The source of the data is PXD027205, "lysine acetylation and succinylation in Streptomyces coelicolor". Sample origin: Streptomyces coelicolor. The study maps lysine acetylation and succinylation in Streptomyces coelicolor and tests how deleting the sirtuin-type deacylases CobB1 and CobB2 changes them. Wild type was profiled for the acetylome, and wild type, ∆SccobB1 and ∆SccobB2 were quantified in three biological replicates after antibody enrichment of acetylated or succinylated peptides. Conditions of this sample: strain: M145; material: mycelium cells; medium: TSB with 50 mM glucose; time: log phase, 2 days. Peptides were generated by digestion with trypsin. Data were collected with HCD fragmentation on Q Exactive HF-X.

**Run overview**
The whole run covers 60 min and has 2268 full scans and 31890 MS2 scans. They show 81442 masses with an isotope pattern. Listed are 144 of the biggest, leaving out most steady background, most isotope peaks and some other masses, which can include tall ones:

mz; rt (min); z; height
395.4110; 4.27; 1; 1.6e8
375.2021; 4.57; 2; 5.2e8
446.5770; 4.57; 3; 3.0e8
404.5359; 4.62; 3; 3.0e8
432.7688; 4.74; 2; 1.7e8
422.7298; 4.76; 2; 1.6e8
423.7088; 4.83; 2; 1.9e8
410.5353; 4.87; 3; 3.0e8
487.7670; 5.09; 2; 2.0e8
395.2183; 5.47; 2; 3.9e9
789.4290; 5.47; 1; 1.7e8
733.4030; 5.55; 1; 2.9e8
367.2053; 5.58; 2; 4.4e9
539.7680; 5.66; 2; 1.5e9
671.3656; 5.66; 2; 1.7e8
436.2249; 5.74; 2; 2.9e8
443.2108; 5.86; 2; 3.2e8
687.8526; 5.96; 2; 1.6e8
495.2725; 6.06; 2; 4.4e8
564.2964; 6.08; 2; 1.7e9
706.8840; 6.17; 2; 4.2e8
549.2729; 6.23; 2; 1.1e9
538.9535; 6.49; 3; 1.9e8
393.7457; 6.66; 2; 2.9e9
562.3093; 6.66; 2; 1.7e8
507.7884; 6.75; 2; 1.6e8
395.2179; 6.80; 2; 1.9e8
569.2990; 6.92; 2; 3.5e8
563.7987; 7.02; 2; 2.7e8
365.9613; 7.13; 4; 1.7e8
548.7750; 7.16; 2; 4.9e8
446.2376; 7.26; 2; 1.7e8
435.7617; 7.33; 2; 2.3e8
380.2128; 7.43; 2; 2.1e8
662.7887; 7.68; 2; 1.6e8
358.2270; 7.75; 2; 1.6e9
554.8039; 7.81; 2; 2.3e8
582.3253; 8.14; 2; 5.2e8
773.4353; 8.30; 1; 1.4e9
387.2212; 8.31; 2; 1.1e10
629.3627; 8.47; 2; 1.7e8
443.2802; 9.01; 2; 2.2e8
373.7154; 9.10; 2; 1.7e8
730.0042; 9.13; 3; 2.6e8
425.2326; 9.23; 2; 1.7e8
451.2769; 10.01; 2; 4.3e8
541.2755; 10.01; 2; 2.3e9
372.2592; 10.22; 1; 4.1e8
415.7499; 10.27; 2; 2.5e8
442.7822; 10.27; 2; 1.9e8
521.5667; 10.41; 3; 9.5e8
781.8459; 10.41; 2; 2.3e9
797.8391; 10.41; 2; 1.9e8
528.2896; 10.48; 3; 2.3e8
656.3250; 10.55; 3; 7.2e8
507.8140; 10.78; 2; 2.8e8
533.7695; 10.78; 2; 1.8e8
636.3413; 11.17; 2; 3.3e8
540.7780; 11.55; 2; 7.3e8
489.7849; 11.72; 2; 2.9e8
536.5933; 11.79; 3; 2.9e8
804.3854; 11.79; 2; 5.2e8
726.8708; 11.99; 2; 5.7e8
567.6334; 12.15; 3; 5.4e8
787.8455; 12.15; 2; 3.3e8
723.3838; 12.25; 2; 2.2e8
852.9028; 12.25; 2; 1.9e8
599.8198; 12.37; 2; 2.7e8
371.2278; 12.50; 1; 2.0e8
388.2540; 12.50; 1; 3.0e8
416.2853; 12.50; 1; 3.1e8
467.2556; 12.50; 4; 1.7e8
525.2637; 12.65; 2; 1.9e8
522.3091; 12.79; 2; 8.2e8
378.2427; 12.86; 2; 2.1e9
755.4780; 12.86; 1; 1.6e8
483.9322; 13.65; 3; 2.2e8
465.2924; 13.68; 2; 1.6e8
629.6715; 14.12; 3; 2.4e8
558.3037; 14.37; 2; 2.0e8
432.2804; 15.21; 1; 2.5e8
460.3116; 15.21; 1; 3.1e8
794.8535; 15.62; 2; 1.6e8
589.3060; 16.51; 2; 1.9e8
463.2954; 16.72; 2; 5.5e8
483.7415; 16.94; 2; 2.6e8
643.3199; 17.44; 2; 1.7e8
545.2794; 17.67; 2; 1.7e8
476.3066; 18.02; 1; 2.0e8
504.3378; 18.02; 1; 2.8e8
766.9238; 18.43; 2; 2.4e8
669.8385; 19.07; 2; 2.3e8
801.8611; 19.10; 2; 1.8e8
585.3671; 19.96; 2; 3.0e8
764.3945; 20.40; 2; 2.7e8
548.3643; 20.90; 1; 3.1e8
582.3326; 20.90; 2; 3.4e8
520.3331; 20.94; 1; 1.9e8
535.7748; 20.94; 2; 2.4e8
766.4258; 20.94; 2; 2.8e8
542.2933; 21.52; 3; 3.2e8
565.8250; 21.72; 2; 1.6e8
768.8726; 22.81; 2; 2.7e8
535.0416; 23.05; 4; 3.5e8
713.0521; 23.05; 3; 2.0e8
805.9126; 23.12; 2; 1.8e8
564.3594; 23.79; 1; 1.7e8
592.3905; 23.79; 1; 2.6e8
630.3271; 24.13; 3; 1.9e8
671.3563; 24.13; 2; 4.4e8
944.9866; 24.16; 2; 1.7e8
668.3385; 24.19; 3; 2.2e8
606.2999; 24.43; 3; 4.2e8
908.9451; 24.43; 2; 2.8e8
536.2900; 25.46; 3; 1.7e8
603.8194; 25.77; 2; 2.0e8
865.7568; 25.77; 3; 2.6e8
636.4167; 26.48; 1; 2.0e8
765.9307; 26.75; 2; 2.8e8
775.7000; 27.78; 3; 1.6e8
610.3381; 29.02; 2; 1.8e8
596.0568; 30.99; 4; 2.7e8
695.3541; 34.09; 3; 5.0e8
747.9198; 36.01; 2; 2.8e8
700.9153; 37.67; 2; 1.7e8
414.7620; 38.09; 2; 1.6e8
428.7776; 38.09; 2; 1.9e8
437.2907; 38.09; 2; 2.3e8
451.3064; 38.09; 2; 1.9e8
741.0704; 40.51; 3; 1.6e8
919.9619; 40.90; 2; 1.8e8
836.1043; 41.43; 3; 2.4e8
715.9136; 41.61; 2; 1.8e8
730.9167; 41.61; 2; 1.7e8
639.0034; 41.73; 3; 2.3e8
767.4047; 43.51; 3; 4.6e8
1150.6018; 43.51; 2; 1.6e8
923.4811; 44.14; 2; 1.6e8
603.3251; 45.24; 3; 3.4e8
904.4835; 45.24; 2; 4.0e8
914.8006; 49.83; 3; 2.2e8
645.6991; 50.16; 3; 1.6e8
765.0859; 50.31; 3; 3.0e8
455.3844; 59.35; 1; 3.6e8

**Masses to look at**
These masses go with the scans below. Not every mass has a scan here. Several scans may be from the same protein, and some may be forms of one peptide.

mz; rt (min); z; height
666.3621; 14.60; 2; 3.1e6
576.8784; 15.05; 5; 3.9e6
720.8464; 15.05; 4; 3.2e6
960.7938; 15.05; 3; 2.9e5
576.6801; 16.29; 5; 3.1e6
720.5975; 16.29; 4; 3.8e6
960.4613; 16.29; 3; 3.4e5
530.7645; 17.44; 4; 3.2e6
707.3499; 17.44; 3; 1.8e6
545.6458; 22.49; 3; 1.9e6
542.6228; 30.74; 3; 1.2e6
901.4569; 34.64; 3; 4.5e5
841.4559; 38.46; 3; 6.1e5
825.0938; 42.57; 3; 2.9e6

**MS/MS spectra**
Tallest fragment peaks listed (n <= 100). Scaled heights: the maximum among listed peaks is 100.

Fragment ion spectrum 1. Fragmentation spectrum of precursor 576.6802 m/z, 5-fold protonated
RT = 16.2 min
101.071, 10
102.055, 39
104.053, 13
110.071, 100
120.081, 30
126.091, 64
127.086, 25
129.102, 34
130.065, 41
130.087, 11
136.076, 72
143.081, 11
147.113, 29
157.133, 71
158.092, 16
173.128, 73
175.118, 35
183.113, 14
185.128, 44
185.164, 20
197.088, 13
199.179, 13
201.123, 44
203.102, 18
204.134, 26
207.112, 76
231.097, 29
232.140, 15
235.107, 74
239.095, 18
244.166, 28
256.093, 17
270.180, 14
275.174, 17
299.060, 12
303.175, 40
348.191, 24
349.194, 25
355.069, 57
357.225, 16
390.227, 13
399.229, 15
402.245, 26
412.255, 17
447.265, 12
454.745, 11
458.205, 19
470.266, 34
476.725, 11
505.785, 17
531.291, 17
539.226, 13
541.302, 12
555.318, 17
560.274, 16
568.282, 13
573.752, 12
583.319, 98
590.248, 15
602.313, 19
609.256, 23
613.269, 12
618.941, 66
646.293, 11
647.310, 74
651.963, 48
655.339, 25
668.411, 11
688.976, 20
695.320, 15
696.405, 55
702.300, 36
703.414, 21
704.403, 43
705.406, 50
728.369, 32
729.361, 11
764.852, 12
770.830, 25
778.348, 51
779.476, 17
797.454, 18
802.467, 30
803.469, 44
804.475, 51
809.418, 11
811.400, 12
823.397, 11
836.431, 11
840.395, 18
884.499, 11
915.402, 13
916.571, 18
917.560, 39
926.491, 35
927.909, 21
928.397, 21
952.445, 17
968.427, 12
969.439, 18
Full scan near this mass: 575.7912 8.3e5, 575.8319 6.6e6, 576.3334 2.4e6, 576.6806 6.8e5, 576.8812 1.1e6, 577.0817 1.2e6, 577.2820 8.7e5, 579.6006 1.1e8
Candidate: TVRPELTEVGSK[Acetyl]HWAAC[Carbamidomethyl]HMSQEQR
Assignment confidence: 99%
Other possibilities: none in contention
Assigned peaks: Imm-Q 101.071, Imm-E 102.055, Imm-M 104.053, Imm-H 110.071, Imm-K(ac)-NH3 126.091, y1-NH3 158.092, a2 173.128, y1 175.118, b2-H2O 183.113, b2 201.123, y2 303.175, b3 357.225, b7-H2O 2+ 390.227, b7 2+ 399.229, b8-H2O 2+ 454.745, y7 2+ 458.205, y4 560.274, b5 583.319, b16 3+ 602.313, y10 2+ 609.256, y15 3+ 618.941, y5 647.310, y16 3+ 651.963, a6 668.411, b6 696.405, y11 2+ 702.300, y12 2+ 770.830, y6 778.348, b7 797.454, y7 915.402, b8 926.491, y15 2+ 927.909, y16-H2O 2+ 968.427

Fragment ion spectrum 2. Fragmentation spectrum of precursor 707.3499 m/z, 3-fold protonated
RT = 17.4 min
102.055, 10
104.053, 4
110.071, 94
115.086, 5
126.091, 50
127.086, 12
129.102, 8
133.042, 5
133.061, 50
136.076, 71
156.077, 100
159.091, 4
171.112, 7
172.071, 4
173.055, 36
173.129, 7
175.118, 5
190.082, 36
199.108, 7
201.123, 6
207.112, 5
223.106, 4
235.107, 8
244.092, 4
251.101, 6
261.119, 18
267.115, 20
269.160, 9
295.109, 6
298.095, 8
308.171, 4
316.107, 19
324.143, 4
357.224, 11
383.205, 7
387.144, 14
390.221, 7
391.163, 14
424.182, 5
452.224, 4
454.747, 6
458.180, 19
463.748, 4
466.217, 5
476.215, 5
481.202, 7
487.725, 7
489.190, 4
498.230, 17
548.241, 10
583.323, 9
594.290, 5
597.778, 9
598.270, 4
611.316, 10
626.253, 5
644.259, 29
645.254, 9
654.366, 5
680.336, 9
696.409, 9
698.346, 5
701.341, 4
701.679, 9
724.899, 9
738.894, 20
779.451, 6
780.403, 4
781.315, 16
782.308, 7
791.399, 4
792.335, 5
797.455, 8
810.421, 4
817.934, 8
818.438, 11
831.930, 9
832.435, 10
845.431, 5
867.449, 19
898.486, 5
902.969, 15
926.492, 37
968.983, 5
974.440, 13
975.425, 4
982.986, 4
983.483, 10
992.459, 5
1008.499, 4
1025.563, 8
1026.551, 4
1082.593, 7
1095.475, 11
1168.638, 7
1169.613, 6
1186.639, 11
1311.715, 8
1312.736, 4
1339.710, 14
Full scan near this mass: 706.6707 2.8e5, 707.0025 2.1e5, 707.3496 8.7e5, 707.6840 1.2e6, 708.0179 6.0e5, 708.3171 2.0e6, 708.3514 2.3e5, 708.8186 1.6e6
Relative to scan 1, this peptide measures about 759.34 Da lighter. Recurring here: scan 1's b2, b3, b5, b6, b7 and b8. Moved by the same mass, divided by the ion's charge: that scan's y12 2+ to 391.163 (y6 2+ here), y15 2+ to 548.241 (y9 2+ here).
Candidate: TVRPELTEVGSK[Acetyl]HWAAC[Carbamidomethyl]H
Assignment confidence: 99%
Other possibilities: none in contention
Assigned peaks: Imm-E 102.055, Imm-H 110.071, Imm-K(ac)-NH3 126.091, Imm-C(cam) 133.042, y1 156.077, Imm-W 159.091, a2 173.129, b2 201.123, y2-H2O 298.095, int K[Acetyl]H 308.171, y2 316.107, int HW 324.143, b3 357.224, int RPE 383.205, y3 387.144, b7-H2O 2+ 390.221, y6 2+ 391.163, int GSK[Acetyl]H 452.224, b8-H2O 2+ 454.747, y4 458.180, b8 2+ 463.748, int HWAA 466.217, y7 2+ 476.215, int WAAC[Carbamidomethyl] 489.190, y9 2+ 548.241, b5 583.323, y10 2+ 597.778, y5 644.259, b6 696.409, p-H2O 3+ 701.341, p-NH3 3+ 701.679, b13 2+ 738.894, b7-H2O 779.451, y6 781.315, b7 797.455, b14 2+ 831.930, b14 2+ M+1 832.435, b15 2+ 867.449, b16 2+ 902.969, b8 926.492, b17 2+ 982.986, b9 1025.563, b10 1082.593, y9 1095.475, b11 1169.613, b12 1339.710

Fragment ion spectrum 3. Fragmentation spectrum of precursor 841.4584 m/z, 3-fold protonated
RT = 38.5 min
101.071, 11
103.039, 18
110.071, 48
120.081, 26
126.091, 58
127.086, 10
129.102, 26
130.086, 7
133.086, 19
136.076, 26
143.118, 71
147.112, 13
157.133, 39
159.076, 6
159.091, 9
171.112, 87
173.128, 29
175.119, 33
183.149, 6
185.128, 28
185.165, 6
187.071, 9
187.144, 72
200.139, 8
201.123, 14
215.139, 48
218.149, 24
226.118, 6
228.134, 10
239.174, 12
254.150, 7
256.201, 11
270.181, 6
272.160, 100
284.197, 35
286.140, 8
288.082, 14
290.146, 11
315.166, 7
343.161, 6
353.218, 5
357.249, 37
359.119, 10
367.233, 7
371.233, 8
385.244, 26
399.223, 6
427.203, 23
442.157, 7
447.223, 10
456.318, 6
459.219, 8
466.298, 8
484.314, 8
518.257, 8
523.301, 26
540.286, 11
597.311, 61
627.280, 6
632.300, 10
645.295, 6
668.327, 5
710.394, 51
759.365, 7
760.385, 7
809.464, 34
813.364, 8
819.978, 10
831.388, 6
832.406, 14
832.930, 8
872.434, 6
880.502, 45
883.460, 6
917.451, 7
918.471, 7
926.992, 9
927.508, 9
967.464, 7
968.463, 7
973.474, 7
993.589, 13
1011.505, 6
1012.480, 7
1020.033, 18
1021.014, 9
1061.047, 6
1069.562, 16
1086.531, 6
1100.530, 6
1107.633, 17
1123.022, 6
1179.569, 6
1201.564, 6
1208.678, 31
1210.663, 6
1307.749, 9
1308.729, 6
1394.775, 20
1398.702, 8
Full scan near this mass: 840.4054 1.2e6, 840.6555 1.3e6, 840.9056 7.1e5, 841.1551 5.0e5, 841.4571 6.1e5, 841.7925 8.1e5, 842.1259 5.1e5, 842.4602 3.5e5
Candidate: TLGIVGESGSGK[Acetyl]SVTNLAVLGLHDR
Assignment confidence: 99%
Other possibilities: none in contention
Assigned peaks: Imm-H 110.071, Imm-K(ac)-NH3 126.091, Imm-K(ac) 143.118, int LA-CO 157.133, int GE-CO 159.076, int LG 171.112, int VT-CO 173.128, y1 175.119, int LA 185.128, int GE 187.071, a2 187.144, int GK[Acetyl]-CO 200.139, int VT 201.123, b2 215.139, int GK[Acetyl] 228.134, b3-H2O 254.150, int GIV 270.181, b3 272.160, int LGI 284.197, int VGE 286.140, y2 290.146, int SGK[Acetyl] 315.166, a4 357.249, b4-H2O 367.233, b4 385.244, int IVGE 399.223, y3 427.203, a5 456.318, b5-H2O 466.298, b5 484.314, y4 540.286, y5 597.311, y6 710.394, y7 809.464, y8 880.502, b10-H2O 883.460, y18-NH3 2+ 918.471, y18 2+ 926.992, y9 993.589, y20-NH3 2+ 1011.505, y20 2+ 1020.033, y21-NH3 2+ 1061.047, y21 2+ 1069.562, y10 1107.633, y11 1208.678, y12 1307.749, y13 1394.775, b15-NH3 1398.702

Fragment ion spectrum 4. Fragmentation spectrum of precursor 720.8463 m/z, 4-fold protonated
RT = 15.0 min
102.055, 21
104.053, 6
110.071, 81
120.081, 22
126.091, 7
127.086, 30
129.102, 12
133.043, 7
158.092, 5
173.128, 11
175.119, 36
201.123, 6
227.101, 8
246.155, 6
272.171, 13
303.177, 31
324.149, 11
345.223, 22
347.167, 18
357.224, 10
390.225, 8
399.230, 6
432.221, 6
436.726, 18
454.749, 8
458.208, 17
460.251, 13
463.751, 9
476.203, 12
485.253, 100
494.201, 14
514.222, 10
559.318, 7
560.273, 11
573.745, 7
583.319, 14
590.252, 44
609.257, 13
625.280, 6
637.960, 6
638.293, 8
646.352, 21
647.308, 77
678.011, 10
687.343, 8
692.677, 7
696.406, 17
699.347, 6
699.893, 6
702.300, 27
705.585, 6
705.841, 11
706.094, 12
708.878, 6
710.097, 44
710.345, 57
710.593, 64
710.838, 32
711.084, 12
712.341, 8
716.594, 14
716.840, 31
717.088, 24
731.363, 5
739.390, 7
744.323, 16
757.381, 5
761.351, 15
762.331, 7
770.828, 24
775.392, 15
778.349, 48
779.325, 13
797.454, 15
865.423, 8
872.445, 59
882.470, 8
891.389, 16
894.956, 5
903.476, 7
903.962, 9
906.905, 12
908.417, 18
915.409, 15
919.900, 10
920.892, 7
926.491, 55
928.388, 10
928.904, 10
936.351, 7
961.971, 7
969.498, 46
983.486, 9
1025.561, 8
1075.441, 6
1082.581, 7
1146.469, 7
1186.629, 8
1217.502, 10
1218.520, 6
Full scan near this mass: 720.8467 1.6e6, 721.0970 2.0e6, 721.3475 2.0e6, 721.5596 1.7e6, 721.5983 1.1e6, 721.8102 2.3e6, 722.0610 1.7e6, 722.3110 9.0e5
Compared with scan 1, this peptide measures about 0.99 Da heavier. The peaks in common include that scan's y4, y5, y6, y7, y7 2+, y10 2+, y11 2+ and y12 2+.
Candidate: TVRPELTEVGSK[Carbamyl]HWAAC[Carbamidomethyl]HMSQEQR
Assignment confidence: 85%
Other possibilities: none in contention
Assigned peaks: Imm-E 102.055, Imm-M 104.053, Imm-H 110.071, Imm-C(cam) 133.043, y1-NH3 158.092, a2 173.128, y1 175.119, b2 201.123, y2 303.177, b3 357.224, b7-H2O 2+ 390.225, b7 2+ 399.230, y3 432.221, b8-H2O 2+ 454.749, y7 2+ 458.208, b8 2+ 463.751, y12 3+ 514.222, y4 560.273, y9 2+ 573.745, b5 583.319, y10 2+ 609.257, y5 647.308, b6 696.406, y11 2+ 702.300, p-NH3 4+ 716.594, p-NH3 4+ M+1 716.840, p-NH3 4+ M+2 717.088, b13 2+ 739.390, y12 2+ 770.828, y6 778.349, b7 797.454, y14-NH3 2+ 891.389, b16-NH3 2+ 894.956, b16 2+ 903.476, y7 915.409, y15-NH3 2+ 919.900, b8 926.491, b17 2+ 983.486, b9 1025.561, y8 1075.441, b10 1082.581, y9 1146.469, y10 1217.502

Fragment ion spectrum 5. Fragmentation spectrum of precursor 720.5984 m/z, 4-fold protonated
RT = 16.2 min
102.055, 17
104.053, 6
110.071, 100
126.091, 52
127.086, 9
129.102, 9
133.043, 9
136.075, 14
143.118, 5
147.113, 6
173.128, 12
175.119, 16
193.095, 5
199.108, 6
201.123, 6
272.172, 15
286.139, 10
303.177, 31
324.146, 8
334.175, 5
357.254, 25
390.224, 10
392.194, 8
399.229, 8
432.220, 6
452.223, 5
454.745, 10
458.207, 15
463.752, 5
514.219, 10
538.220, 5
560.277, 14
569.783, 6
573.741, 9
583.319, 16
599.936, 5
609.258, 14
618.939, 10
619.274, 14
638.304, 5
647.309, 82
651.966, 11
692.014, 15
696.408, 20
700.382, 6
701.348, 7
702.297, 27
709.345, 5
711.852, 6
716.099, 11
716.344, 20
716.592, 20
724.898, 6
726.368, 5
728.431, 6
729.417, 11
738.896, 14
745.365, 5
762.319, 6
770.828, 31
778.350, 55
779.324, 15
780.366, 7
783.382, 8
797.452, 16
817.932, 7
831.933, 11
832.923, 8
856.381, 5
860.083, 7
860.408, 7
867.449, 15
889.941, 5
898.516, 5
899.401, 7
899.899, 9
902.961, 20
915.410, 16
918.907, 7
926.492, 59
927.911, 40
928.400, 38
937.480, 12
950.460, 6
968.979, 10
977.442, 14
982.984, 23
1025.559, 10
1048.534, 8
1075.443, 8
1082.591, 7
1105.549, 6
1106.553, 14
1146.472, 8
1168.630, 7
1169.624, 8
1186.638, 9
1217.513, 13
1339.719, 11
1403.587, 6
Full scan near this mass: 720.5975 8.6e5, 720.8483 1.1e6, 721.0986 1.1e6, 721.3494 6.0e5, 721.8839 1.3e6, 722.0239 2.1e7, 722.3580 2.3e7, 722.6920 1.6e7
Same neutral mass as scan 1, in a different charge state and at about the same time. Recurring here: that scan's y7, y7 2+, y10 2+, y11 2+, y12 2+, y15 2+, y15 3+ and y16 3+.
Candidate: TVRPELTEVGSK[Acetyl]HWAAC[Carbamidomethyl]HMSQEQR
Assignment confidence: 99%
Other possibilities: none in contention
Assigned peaks: Imm-E 102.055, Imm-M 104.053, Imm-H 110.071, Imm-K(ac)-NH3 126.091, Imm-C(cam) 133.043, Imm-K(ac) 143.118, a2 173.128, y1 175.119, b2 201.123, int EVG 286.139, y2 303.177, int HW 324.146, b7-H2O 2+ 390.224, b7 2+ 399.229, y3 432.220, int GSK[Acetyl]H 452.223, b8-H2O 2+ 454.745, y7 2+ 458.207, b8 2+ 463.752, y12 3+ 514.219, y8 2+ 538.220, y4 560.277, y9 2+ 573.741, b5 583.319, y14 3+ 599.936, y10 2+ 609.258, y15 3+ 618.939, y15 3+ M+1 619.274, y5 647.309, y16 3+ 651.966, b6 696.408, b18 3+ 701.348, y11 2+ 702.297, p-H2O 4+ 716.099, p-NH3 4+ 716.344, p-NH3 4+ M+1 716.592, b13 2+ 738.896, y12-NH3 2+ 762.319, y12 2+ 770.828, y6 778.350, b7 797.452, b14 2+ 831.933, b15 2+ 867.449, y14 2+ 899.401, y14 2+ M+1 899.899, b16 2+ 902.961, y7 915.410, y15-H2O 2+ 918.907, b8 926.492, y15 2+ 927.911, y16 2+ 977.442, b17 2+ 982.984, b9 1025.559, y8 1075.443, b10 1082.591, y9 1146.472, b11 1169.624, y10 1217.513, b12 1339.719, y11 1403.587

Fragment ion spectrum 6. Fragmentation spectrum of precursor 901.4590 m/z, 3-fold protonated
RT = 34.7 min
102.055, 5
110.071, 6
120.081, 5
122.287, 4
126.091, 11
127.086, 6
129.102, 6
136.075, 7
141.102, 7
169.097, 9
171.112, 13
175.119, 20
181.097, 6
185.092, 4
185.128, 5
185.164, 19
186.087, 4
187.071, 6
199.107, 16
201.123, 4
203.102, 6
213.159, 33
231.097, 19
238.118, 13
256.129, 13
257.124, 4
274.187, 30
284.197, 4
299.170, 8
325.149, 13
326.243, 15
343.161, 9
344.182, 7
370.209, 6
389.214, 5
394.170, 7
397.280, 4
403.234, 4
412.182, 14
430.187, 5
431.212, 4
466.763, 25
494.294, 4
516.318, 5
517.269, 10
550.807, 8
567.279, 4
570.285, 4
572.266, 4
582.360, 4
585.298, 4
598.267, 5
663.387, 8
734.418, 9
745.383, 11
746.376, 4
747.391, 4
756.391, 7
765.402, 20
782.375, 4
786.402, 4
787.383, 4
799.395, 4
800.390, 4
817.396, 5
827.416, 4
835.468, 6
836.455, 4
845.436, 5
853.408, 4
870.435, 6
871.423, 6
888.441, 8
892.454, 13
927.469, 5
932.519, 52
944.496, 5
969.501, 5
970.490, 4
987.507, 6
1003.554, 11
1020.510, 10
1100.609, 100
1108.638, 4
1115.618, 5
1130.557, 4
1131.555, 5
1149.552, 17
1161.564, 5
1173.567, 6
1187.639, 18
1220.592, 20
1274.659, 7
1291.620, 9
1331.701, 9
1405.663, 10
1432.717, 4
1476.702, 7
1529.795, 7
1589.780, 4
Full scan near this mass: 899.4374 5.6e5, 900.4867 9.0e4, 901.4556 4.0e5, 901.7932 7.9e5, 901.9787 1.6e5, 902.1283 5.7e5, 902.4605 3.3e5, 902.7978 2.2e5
Candidate: TELSK[Carbamyl]SGAAVGEPTGSSPAPTAFLEVR
Assignment confidence: 90%
Other possibilities: none in contention
Assigned peaks: Imm-E 102.055, Imm-F 120.081, int PA-CO 141.102, int PA 169.097, int AV 171.112, y1 175.119, int PT-H2O 181.097, int SP 185.092, int GE 187.071, int PT 199.107, int LS 201.123, a2 203.102, b2 231.097, int PTG-H2O 238.118, int PTG 256.129, y2 274.187, int GAAV 299.170, int PTGS 343.161, b3 344.182, y3 403.234, b4 431.212, y8 2+ 466.763, y4 516.318, y10 2+ 550.807, int PAPTAF 585.298, y5 663.387, y6 734.418, b7 746.376, y15-H2O 2+ 756.391, y15 2+ 765.402, b8-H2O 799.395, b8 817.396, y7 835.468, b9-H2O 870.435, b9-NH3 871.423, b9 888.441, y8 932.519, b10-H2O 969.501, b10-NH3 970.490, b10 987.507, y9 1003.554, b22 2+ 1020.510, y10 1100.609, b12 1173.567, y11 1187.639, y12 1274.659, y13 1331.701, y15 1529.795

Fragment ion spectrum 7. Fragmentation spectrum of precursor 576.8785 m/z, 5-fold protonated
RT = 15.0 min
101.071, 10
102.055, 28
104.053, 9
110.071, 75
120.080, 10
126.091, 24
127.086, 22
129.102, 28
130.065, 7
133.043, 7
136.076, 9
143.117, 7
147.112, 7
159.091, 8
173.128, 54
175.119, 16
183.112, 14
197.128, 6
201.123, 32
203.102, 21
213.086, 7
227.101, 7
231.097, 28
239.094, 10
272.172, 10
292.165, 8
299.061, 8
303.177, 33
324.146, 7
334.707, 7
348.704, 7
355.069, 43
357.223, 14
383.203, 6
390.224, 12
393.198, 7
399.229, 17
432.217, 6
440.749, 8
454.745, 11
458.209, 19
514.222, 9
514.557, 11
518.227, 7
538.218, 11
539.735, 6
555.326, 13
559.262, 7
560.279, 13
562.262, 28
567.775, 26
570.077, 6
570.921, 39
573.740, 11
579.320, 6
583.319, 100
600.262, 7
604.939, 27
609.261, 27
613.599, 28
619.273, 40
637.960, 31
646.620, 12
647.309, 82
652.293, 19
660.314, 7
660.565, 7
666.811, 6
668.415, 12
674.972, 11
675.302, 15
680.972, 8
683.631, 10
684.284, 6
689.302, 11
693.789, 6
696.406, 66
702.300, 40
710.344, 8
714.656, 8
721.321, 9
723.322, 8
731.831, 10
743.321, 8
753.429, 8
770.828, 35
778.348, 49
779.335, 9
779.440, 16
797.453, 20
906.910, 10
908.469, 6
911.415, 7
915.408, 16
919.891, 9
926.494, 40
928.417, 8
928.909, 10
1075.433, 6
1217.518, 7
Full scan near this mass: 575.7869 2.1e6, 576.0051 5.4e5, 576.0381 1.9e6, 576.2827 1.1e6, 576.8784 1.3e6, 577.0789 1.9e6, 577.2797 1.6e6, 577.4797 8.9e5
The same neutral mass as scan 4, at another charge and at about the same time. Recurring here: that scan's y7 2+, y8, y9 2+, y10, y10 2+, y11 2+, y12 2+ and y12 3+.
Candidate: TVRPELTEVGSK[Carbamyl]HWAAC[Carbamidomethyl]HMSQEQR
Assignment confidence: 85%
Other possibilities: none in contention
Assigned peaks: Imm-Q 101.071, Imm-E 102.055, Imm-M 104.053, Imm-H 110.071, Imm-C(cam) 133.043, Imm-W 159.091, a2 173.128, y1 175.119, b2-H2O 183.112, b2 201.123, int TE-CO 203.102, int TE-H2O 213.086, int PE 227.101, int TE 231.097, b5 2+ 292.165, y2 303.177, int HW 324.146, b6 2+ 348.704, b3 357.223, int RPE 383.203, b7-H2O 2+ 390.224, b7 2+ 399.229, y3 432.217, b8-H2O 2+ 454.745, y7 2+ 458.209, y12 3+ 514.222, y12 3+ M+1 514.557, y8 2+ 538.218, a5 555.326, y4 560.279, y9 2+ 573.740, b5 583.319, y14 3+ 600.262, y10 2+ 609.261, y15 3+ 619.273, y5 647.309, y16 3+ 652.293, y11-NH3 2+ 693.789, b6 696.406, y11 2+ 702.300, y12 2+ 770.828, y6 778.348, b7-H2O 779.440, b7 797.453, y7 915.408, y15-NH3 2+ 919.891, b8 926.494, y8 1075.433, y10 1217.518

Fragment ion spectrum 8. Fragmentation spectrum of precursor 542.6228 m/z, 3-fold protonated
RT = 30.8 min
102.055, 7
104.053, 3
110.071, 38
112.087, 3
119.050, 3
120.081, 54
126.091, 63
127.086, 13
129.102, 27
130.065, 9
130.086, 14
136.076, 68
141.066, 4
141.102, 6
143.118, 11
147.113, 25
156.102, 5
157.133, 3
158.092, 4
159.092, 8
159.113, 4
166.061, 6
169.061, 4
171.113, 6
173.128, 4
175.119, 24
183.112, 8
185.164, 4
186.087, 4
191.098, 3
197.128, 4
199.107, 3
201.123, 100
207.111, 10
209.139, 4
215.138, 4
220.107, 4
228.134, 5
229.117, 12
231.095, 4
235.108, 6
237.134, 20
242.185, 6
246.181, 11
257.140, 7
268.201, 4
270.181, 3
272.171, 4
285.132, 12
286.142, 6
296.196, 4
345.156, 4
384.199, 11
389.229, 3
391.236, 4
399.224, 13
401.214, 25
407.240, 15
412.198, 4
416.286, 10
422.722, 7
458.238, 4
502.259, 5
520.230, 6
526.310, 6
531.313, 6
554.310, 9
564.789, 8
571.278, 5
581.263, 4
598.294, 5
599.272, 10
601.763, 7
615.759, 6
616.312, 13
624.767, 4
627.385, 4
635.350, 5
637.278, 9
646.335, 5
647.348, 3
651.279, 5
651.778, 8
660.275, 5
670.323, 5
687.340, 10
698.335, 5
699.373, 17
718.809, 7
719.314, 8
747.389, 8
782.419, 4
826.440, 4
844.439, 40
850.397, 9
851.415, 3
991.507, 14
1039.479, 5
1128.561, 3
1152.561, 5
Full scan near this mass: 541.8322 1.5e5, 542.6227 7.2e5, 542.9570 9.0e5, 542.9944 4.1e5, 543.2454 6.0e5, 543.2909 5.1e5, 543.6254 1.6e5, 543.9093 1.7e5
Candidate: DLK[Acetyl]VHFPTDDGLVK
Assignment confidence: 99%
Other possibilities: none in contention
Assigned peaks: Imm-H 110.071, Imm-F 120.081, Imm-K(ac)-NH3 126.091, y1-H2O 129.102, y1-NH3 130.086, Imm-K(ac) 143.118, y1 147.113, a2 201.123, b2 229.117, y2 246.181, int GLV 270.181, int DGL 286.142, b3 399.224, int K[Acetyl]VH 407.240, y4 416.286, y8 2+ 422.722, y5 531.313, int K[Acetyl]VHF 554.310, y10 2+ 564.789, b5 635.350, y6 646.335, y12 2+ 699.373, y7 747.389, b6 782.419, y8 844.439, y9 991.507, y10 1128.561

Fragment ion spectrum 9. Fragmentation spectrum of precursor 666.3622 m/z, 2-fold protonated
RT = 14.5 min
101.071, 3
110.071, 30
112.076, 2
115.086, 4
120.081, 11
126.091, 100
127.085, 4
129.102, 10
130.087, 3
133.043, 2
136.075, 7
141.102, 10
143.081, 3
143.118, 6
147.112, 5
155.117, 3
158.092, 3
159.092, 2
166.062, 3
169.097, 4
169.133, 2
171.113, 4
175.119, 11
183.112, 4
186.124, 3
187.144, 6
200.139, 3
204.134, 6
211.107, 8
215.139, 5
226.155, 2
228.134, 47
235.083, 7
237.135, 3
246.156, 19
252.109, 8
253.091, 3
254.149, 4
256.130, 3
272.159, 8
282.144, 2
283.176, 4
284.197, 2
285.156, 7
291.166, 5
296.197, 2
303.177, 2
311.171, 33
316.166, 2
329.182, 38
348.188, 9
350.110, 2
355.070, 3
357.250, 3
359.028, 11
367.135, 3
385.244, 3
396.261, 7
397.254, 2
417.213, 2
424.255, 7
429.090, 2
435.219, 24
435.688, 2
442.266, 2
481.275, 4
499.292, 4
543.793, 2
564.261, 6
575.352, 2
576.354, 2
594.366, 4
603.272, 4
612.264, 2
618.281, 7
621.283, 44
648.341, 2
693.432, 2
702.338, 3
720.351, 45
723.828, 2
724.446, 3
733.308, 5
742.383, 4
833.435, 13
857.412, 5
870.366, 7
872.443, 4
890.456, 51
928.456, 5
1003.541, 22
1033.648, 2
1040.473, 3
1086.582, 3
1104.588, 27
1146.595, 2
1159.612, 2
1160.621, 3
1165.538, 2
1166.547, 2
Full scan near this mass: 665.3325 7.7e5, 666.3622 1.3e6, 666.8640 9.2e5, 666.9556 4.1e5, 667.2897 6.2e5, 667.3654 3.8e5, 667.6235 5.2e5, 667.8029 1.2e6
Candidate: GK[Acetyl]TLGIVGESGSGK
Assignment confidence: 99%
Other possibilities: none in contention
Assigned peaks: Imm-K(ac)-NH3 126.091, y1-H2O 129.102, y1-NH3 130.087, Imm-K(ac) 143.118, y1 147.112, int LG 171.113, y2-H2O 186.124, int TL-CO 187.144, a2 200.139, y2 204.134, b2-NH3 211.107, int TL 215.139, b2 228.134, int K[Acetyl]T-H2O 254.149, int K[Acetyl]T 272.159, int LGI 284.197, y3 291.166, b3-H2O 311.171, b3 329.182, y4 348.188, int K[Acetyl]TL 385.244, y5-H2O 417.213, b4-H2O 424.255, y5 435.219, b4 442.266, b5-H2O 481.275, b5 499.292, y12-H2O 2+ 543.793, y6 564.261, b6-H2O 594.366, y7-H2O 603.272, y7 621.283, b7-H2O 693.432, y8-H2O 702.338, y8 720.351, y9 833.435, y10-H2O 872.443, y10 890.456, y11 1003.541, y12-H2O 1086.582, y12 1104.588

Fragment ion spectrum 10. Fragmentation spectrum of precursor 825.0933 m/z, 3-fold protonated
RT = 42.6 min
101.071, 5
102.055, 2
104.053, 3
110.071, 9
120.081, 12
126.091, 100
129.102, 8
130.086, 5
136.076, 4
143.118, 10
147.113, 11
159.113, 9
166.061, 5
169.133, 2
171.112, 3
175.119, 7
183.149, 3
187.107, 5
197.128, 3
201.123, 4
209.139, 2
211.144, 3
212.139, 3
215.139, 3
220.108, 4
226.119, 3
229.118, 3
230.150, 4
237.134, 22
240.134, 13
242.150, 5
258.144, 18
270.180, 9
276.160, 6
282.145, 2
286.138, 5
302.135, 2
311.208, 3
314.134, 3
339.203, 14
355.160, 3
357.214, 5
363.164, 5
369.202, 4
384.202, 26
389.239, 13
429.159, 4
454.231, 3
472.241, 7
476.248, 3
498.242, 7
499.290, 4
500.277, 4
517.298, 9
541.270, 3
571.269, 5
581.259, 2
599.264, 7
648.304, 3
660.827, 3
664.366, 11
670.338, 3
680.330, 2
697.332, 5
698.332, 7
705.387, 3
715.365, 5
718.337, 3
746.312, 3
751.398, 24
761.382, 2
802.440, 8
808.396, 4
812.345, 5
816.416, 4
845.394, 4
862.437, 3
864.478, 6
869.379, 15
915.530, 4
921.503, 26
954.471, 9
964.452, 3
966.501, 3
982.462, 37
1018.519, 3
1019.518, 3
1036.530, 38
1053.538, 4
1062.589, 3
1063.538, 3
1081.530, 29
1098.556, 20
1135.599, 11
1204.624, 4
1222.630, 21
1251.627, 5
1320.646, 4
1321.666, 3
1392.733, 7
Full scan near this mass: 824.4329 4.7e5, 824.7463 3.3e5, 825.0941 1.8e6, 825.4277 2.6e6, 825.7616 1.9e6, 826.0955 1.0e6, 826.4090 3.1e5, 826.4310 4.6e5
Candidate: VHFPTDDGLVK[Acetyl]SVDGLSFQLEK
Assignment confidence: 99%
Other possibilities: none in contention
Assigned peaks: Imm-Q 101.071, Imm-E 102.055, Imm-H 110.071, Imm-F 120.081, Imm-K(ac)-NH3 126.091, y1-H2O 129.102, y1-NH3 130.086, Imm-K(ac) 143.118, y1 147.113, int SV-CO 159.113, int GL 171.112, int SV 187.107, int LS 201.123, a2 209.139, b2 237.134, int QL 242.150, y2-H2O 258.144, int VK[Acetyl] 270.180, int DGL 286.138, int SVD 302.135, int PTD 314.134, int VK[Acetyl]S-H2O 339.203, int VK[Acetyl]S 357.214, int SFQ 363.164, b3 384.202, y3 389.239, int PTDD 429.159, int K[Acetyl]SVD 472.241, int LSFQ 476.248, y4-H2O 499.290, y4 517.298, b10 2+ 541.270, int PTDDGL 599.264, b12-H2O 2+ 660.827, y5 664.366, b6 697.332, y6 751.398, y7 864.478, b8 869.379, y8 921.503, a9 954.471, b9-H2O 964.452, b9 982.462, y9-H2O 1018.519, y9-H2O M+1 1019.518, y9 1036.530, a10 1053.538, b10 1081.530, y10 1135.599, y11-H2O 1204.624, y11 1222.630, b11 1251.627, b12-H2O 1320.646, y12 1392.733

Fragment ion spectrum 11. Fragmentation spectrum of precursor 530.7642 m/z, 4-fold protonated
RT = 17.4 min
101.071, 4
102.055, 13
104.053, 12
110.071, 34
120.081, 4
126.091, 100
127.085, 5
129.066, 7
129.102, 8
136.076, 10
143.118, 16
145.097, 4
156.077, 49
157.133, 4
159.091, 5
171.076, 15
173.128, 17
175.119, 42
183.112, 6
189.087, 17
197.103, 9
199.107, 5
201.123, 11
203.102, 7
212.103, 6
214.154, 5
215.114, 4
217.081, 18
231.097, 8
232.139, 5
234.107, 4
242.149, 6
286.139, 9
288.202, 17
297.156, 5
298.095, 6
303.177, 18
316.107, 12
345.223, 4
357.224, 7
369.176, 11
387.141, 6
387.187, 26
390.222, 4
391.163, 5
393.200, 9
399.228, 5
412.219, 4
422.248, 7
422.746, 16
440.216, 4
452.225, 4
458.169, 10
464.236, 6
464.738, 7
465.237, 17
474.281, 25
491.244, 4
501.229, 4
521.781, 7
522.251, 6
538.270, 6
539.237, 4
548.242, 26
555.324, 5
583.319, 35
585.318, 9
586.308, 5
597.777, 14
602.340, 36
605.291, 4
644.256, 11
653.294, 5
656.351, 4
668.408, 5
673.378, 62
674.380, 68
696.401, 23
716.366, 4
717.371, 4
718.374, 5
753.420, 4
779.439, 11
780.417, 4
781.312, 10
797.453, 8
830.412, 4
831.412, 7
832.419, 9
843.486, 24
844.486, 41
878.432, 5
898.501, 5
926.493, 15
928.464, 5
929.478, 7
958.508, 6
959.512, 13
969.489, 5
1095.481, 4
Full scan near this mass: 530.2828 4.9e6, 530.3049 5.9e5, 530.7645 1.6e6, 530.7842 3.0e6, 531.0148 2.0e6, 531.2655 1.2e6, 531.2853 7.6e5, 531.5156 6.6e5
The same neutral mass as scan 2, in a different charge state and at about the same time. The peaks in common include that scan's y2, y3, y5, y6, y6 2+, y9, y9 2+ and y10 2+.
Candidate: TVRPELTEVGSK[Acetyl]HWAAC[Carbamidomethyl]H
Assignment confidence: 99%
Other possibilities: none in contention
Assigned peaks: Imm-E 102.055, Imm-H 110.071, Imm-K(ac)-NH3 126.091, Imm-K(ac) 143.118, y1 156.077, Imm-W 159.091, a2 173.128, b2-H2O 183.112, b2 201.123, int EVG 286.139, y2-H2O 298.095, y2 316.107, b3 357.224, y3 387.141, int TEVG 387.187, b7-H2O 2+ 390.222, y6 2+ 391.163, b7 2+ 399.228, int GSK[Acetyl]H 452.225, y9-H2O 2+ 539.237, y9 2+ 548.242, a5 555.324, b5 583.319, y10 2+ 597.777, y5 644.256, y11-H2O 2+ 653.294, a6 668.408, b6 696.401, b7-H2O 779.439, b7-NH3 780.417, y6 781.312, b7 797.453, a8 898.501, b8 926.493, y9 1095.481

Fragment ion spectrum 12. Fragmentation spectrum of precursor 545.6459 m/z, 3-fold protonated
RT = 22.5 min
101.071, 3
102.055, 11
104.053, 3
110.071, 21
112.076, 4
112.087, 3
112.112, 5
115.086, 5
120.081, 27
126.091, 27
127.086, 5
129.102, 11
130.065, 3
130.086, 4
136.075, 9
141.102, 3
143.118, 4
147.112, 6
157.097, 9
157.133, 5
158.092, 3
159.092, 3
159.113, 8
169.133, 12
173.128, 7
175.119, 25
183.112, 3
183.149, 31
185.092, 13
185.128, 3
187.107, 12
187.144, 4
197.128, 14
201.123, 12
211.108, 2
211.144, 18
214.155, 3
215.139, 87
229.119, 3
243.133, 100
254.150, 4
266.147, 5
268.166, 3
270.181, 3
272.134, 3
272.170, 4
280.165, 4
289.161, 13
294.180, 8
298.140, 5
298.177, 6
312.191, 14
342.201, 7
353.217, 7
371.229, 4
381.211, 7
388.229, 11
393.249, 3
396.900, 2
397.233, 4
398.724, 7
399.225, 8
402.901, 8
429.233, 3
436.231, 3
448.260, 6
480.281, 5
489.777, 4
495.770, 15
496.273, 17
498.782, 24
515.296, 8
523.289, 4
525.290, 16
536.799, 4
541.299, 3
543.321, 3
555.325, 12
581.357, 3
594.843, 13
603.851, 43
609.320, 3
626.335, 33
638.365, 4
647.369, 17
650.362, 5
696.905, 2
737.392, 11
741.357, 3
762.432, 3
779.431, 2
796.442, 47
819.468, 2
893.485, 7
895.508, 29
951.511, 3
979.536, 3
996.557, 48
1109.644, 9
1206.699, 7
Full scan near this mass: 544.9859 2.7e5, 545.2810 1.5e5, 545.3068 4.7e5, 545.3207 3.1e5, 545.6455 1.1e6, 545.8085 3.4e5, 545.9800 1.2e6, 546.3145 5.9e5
Candidate: LEVSPLTVK[Acetyl]THVNR
Assignment confidence: 99%
Other possibilities: none in contention
Assigned peaks: Imm-E 102.055, Imm-H 110.071, Imm-R-NH3 112.087, Imm-K(ac)-NH3 126.091, Imm-K(ac) 143.118, int SP-CO 157.097, y1-NH3 158.092, int VS-CO 159.113, int TV-CO 173.128, y1 175.119, int TV-H2O 183.112, int PL-CO 183.149, int SP 185.092, int VS 187.107, int TV 201.123, int EV-H2O 211.108, int PL 211.144, a2 215.139, int EV 229.119, b2 243.133, int VK[Acetyl] 270.181, y2-NH3 272.134, int SPL-H2O 280.165, y2 289.161, int PLT-H2O 294.180, int SPL 298.177, int PLT 312.191, b3 342.201, int TVK[Acetyl]-H2O 353.217, int TVK[Acetyl] 371.229, y3 388.229, y6 2+ 398.724, int SPLT 399.225, b4 429.233, y7 2+ 448.260, y8-H2O 2+ 489.777, y8 2+ 498.782, y4 525.290, y9 2+ 555.325, y10-H2O 2+ 594.843, y10 2+ 603.851, y5 626.335, y11-H2O 2+ 638.365, y11 2+ 647.369, y12 2+ 696.905, y6 796.442, y7 895.508, y8-NH3 979.536, y8 996.557, y9 1109.644, y10 1206.699

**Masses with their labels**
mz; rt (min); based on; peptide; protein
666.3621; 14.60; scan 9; GK[Acetyl]TLGIVGESGSGK; Oligopeptide ABC transporter ATP-binding protein (O86574)
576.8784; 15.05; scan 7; TVRPELTEVGSK[Carbamyl]HWAAC[Carbamidomethyl]HMSQEQR; Oligopeptide ABC transporter ATP-binding protein (O86574)
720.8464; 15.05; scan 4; TVRPELTEVGSK[Carbamyl]HWAAC[Carbamidomethyl]HMSQEQR; Oligopeptide ABC transporter ATP-binding protein (O86574)
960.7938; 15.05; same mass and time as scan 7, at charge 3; TVRPELTEVGSK[Carbamyl]HWAAC[Carbamidomethyl]HMSQEQR; Oligopeptide ABC transporter ATP-binding protein (O86574)
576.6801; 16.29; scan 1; TVRPELTEVGSK[Acetyl]HWAAC[Carbamidomethyl]HMSQEQR; Oligopeptide ABC transporter ATP-binding protein (O86574)
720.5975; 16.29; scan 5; TVRPELTEVGSK[Acetyl]HWAAC[Carbamidomethyl]HMSQEQR; Oligopeptide ABC transporter ATP-binding protein (O86574)
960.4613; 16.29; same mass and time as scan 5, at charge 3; TVRPELTEVGSK[Acetyl]HWAAC[Carbamidomethyl]HMSQEQR; Oligopeptide ABC transporter ATP-binding protein (O86574)
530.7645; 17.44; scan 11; TVRPELTEVGSK[Acetyl]HWAAC[Carbamidomethyl]H; Oligopeptide ABC transporter ATP-binding protein (O86574)
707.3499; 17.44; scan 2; TVRPELTEVGSK[Acetyl]HWAAC[Carbamidomethyl]H; Oligopeptide ABC transporter ATP-binding protein (O86574)
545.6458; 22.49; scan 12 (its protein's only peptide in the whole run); LEVSPLTVK[Acetyl]THVNR; Two component system response regulator (Q9S2S1) (rests on one peptide)
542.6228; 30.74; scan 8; DLK[Acetyl]VHFPTDDGLVK; Oligopeptide ABC transporter ATP-binding protein (O86574)
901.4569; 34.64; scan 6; TELSK[Carbamyl]SGAAVGEPTGSSPAPTAFLEVR; Oligopeptide ABC transporter ATP-binding protein (O86574)
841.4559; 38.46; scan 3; TLGIVGESGSGK[Acetyl]SVTNLAVLGLHDR; a variant or close relative of Oligopeptide ABC transporter ATP-binding protein (O86574)
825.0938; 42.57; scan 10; VHFPTDDGLVK[Acetyl]SVDGLSFQLEK; Oligopeptide ABC transporter ATP-binding protein (O86574)

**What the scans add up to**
- Scans 1, 2, 3, 4, 5, 6, 7, 8, 9, 10 and 11: 7 peptides of Oligopeptide ABC transporter ATP-binding protein (SCO5479, O86574) or of its close relatives.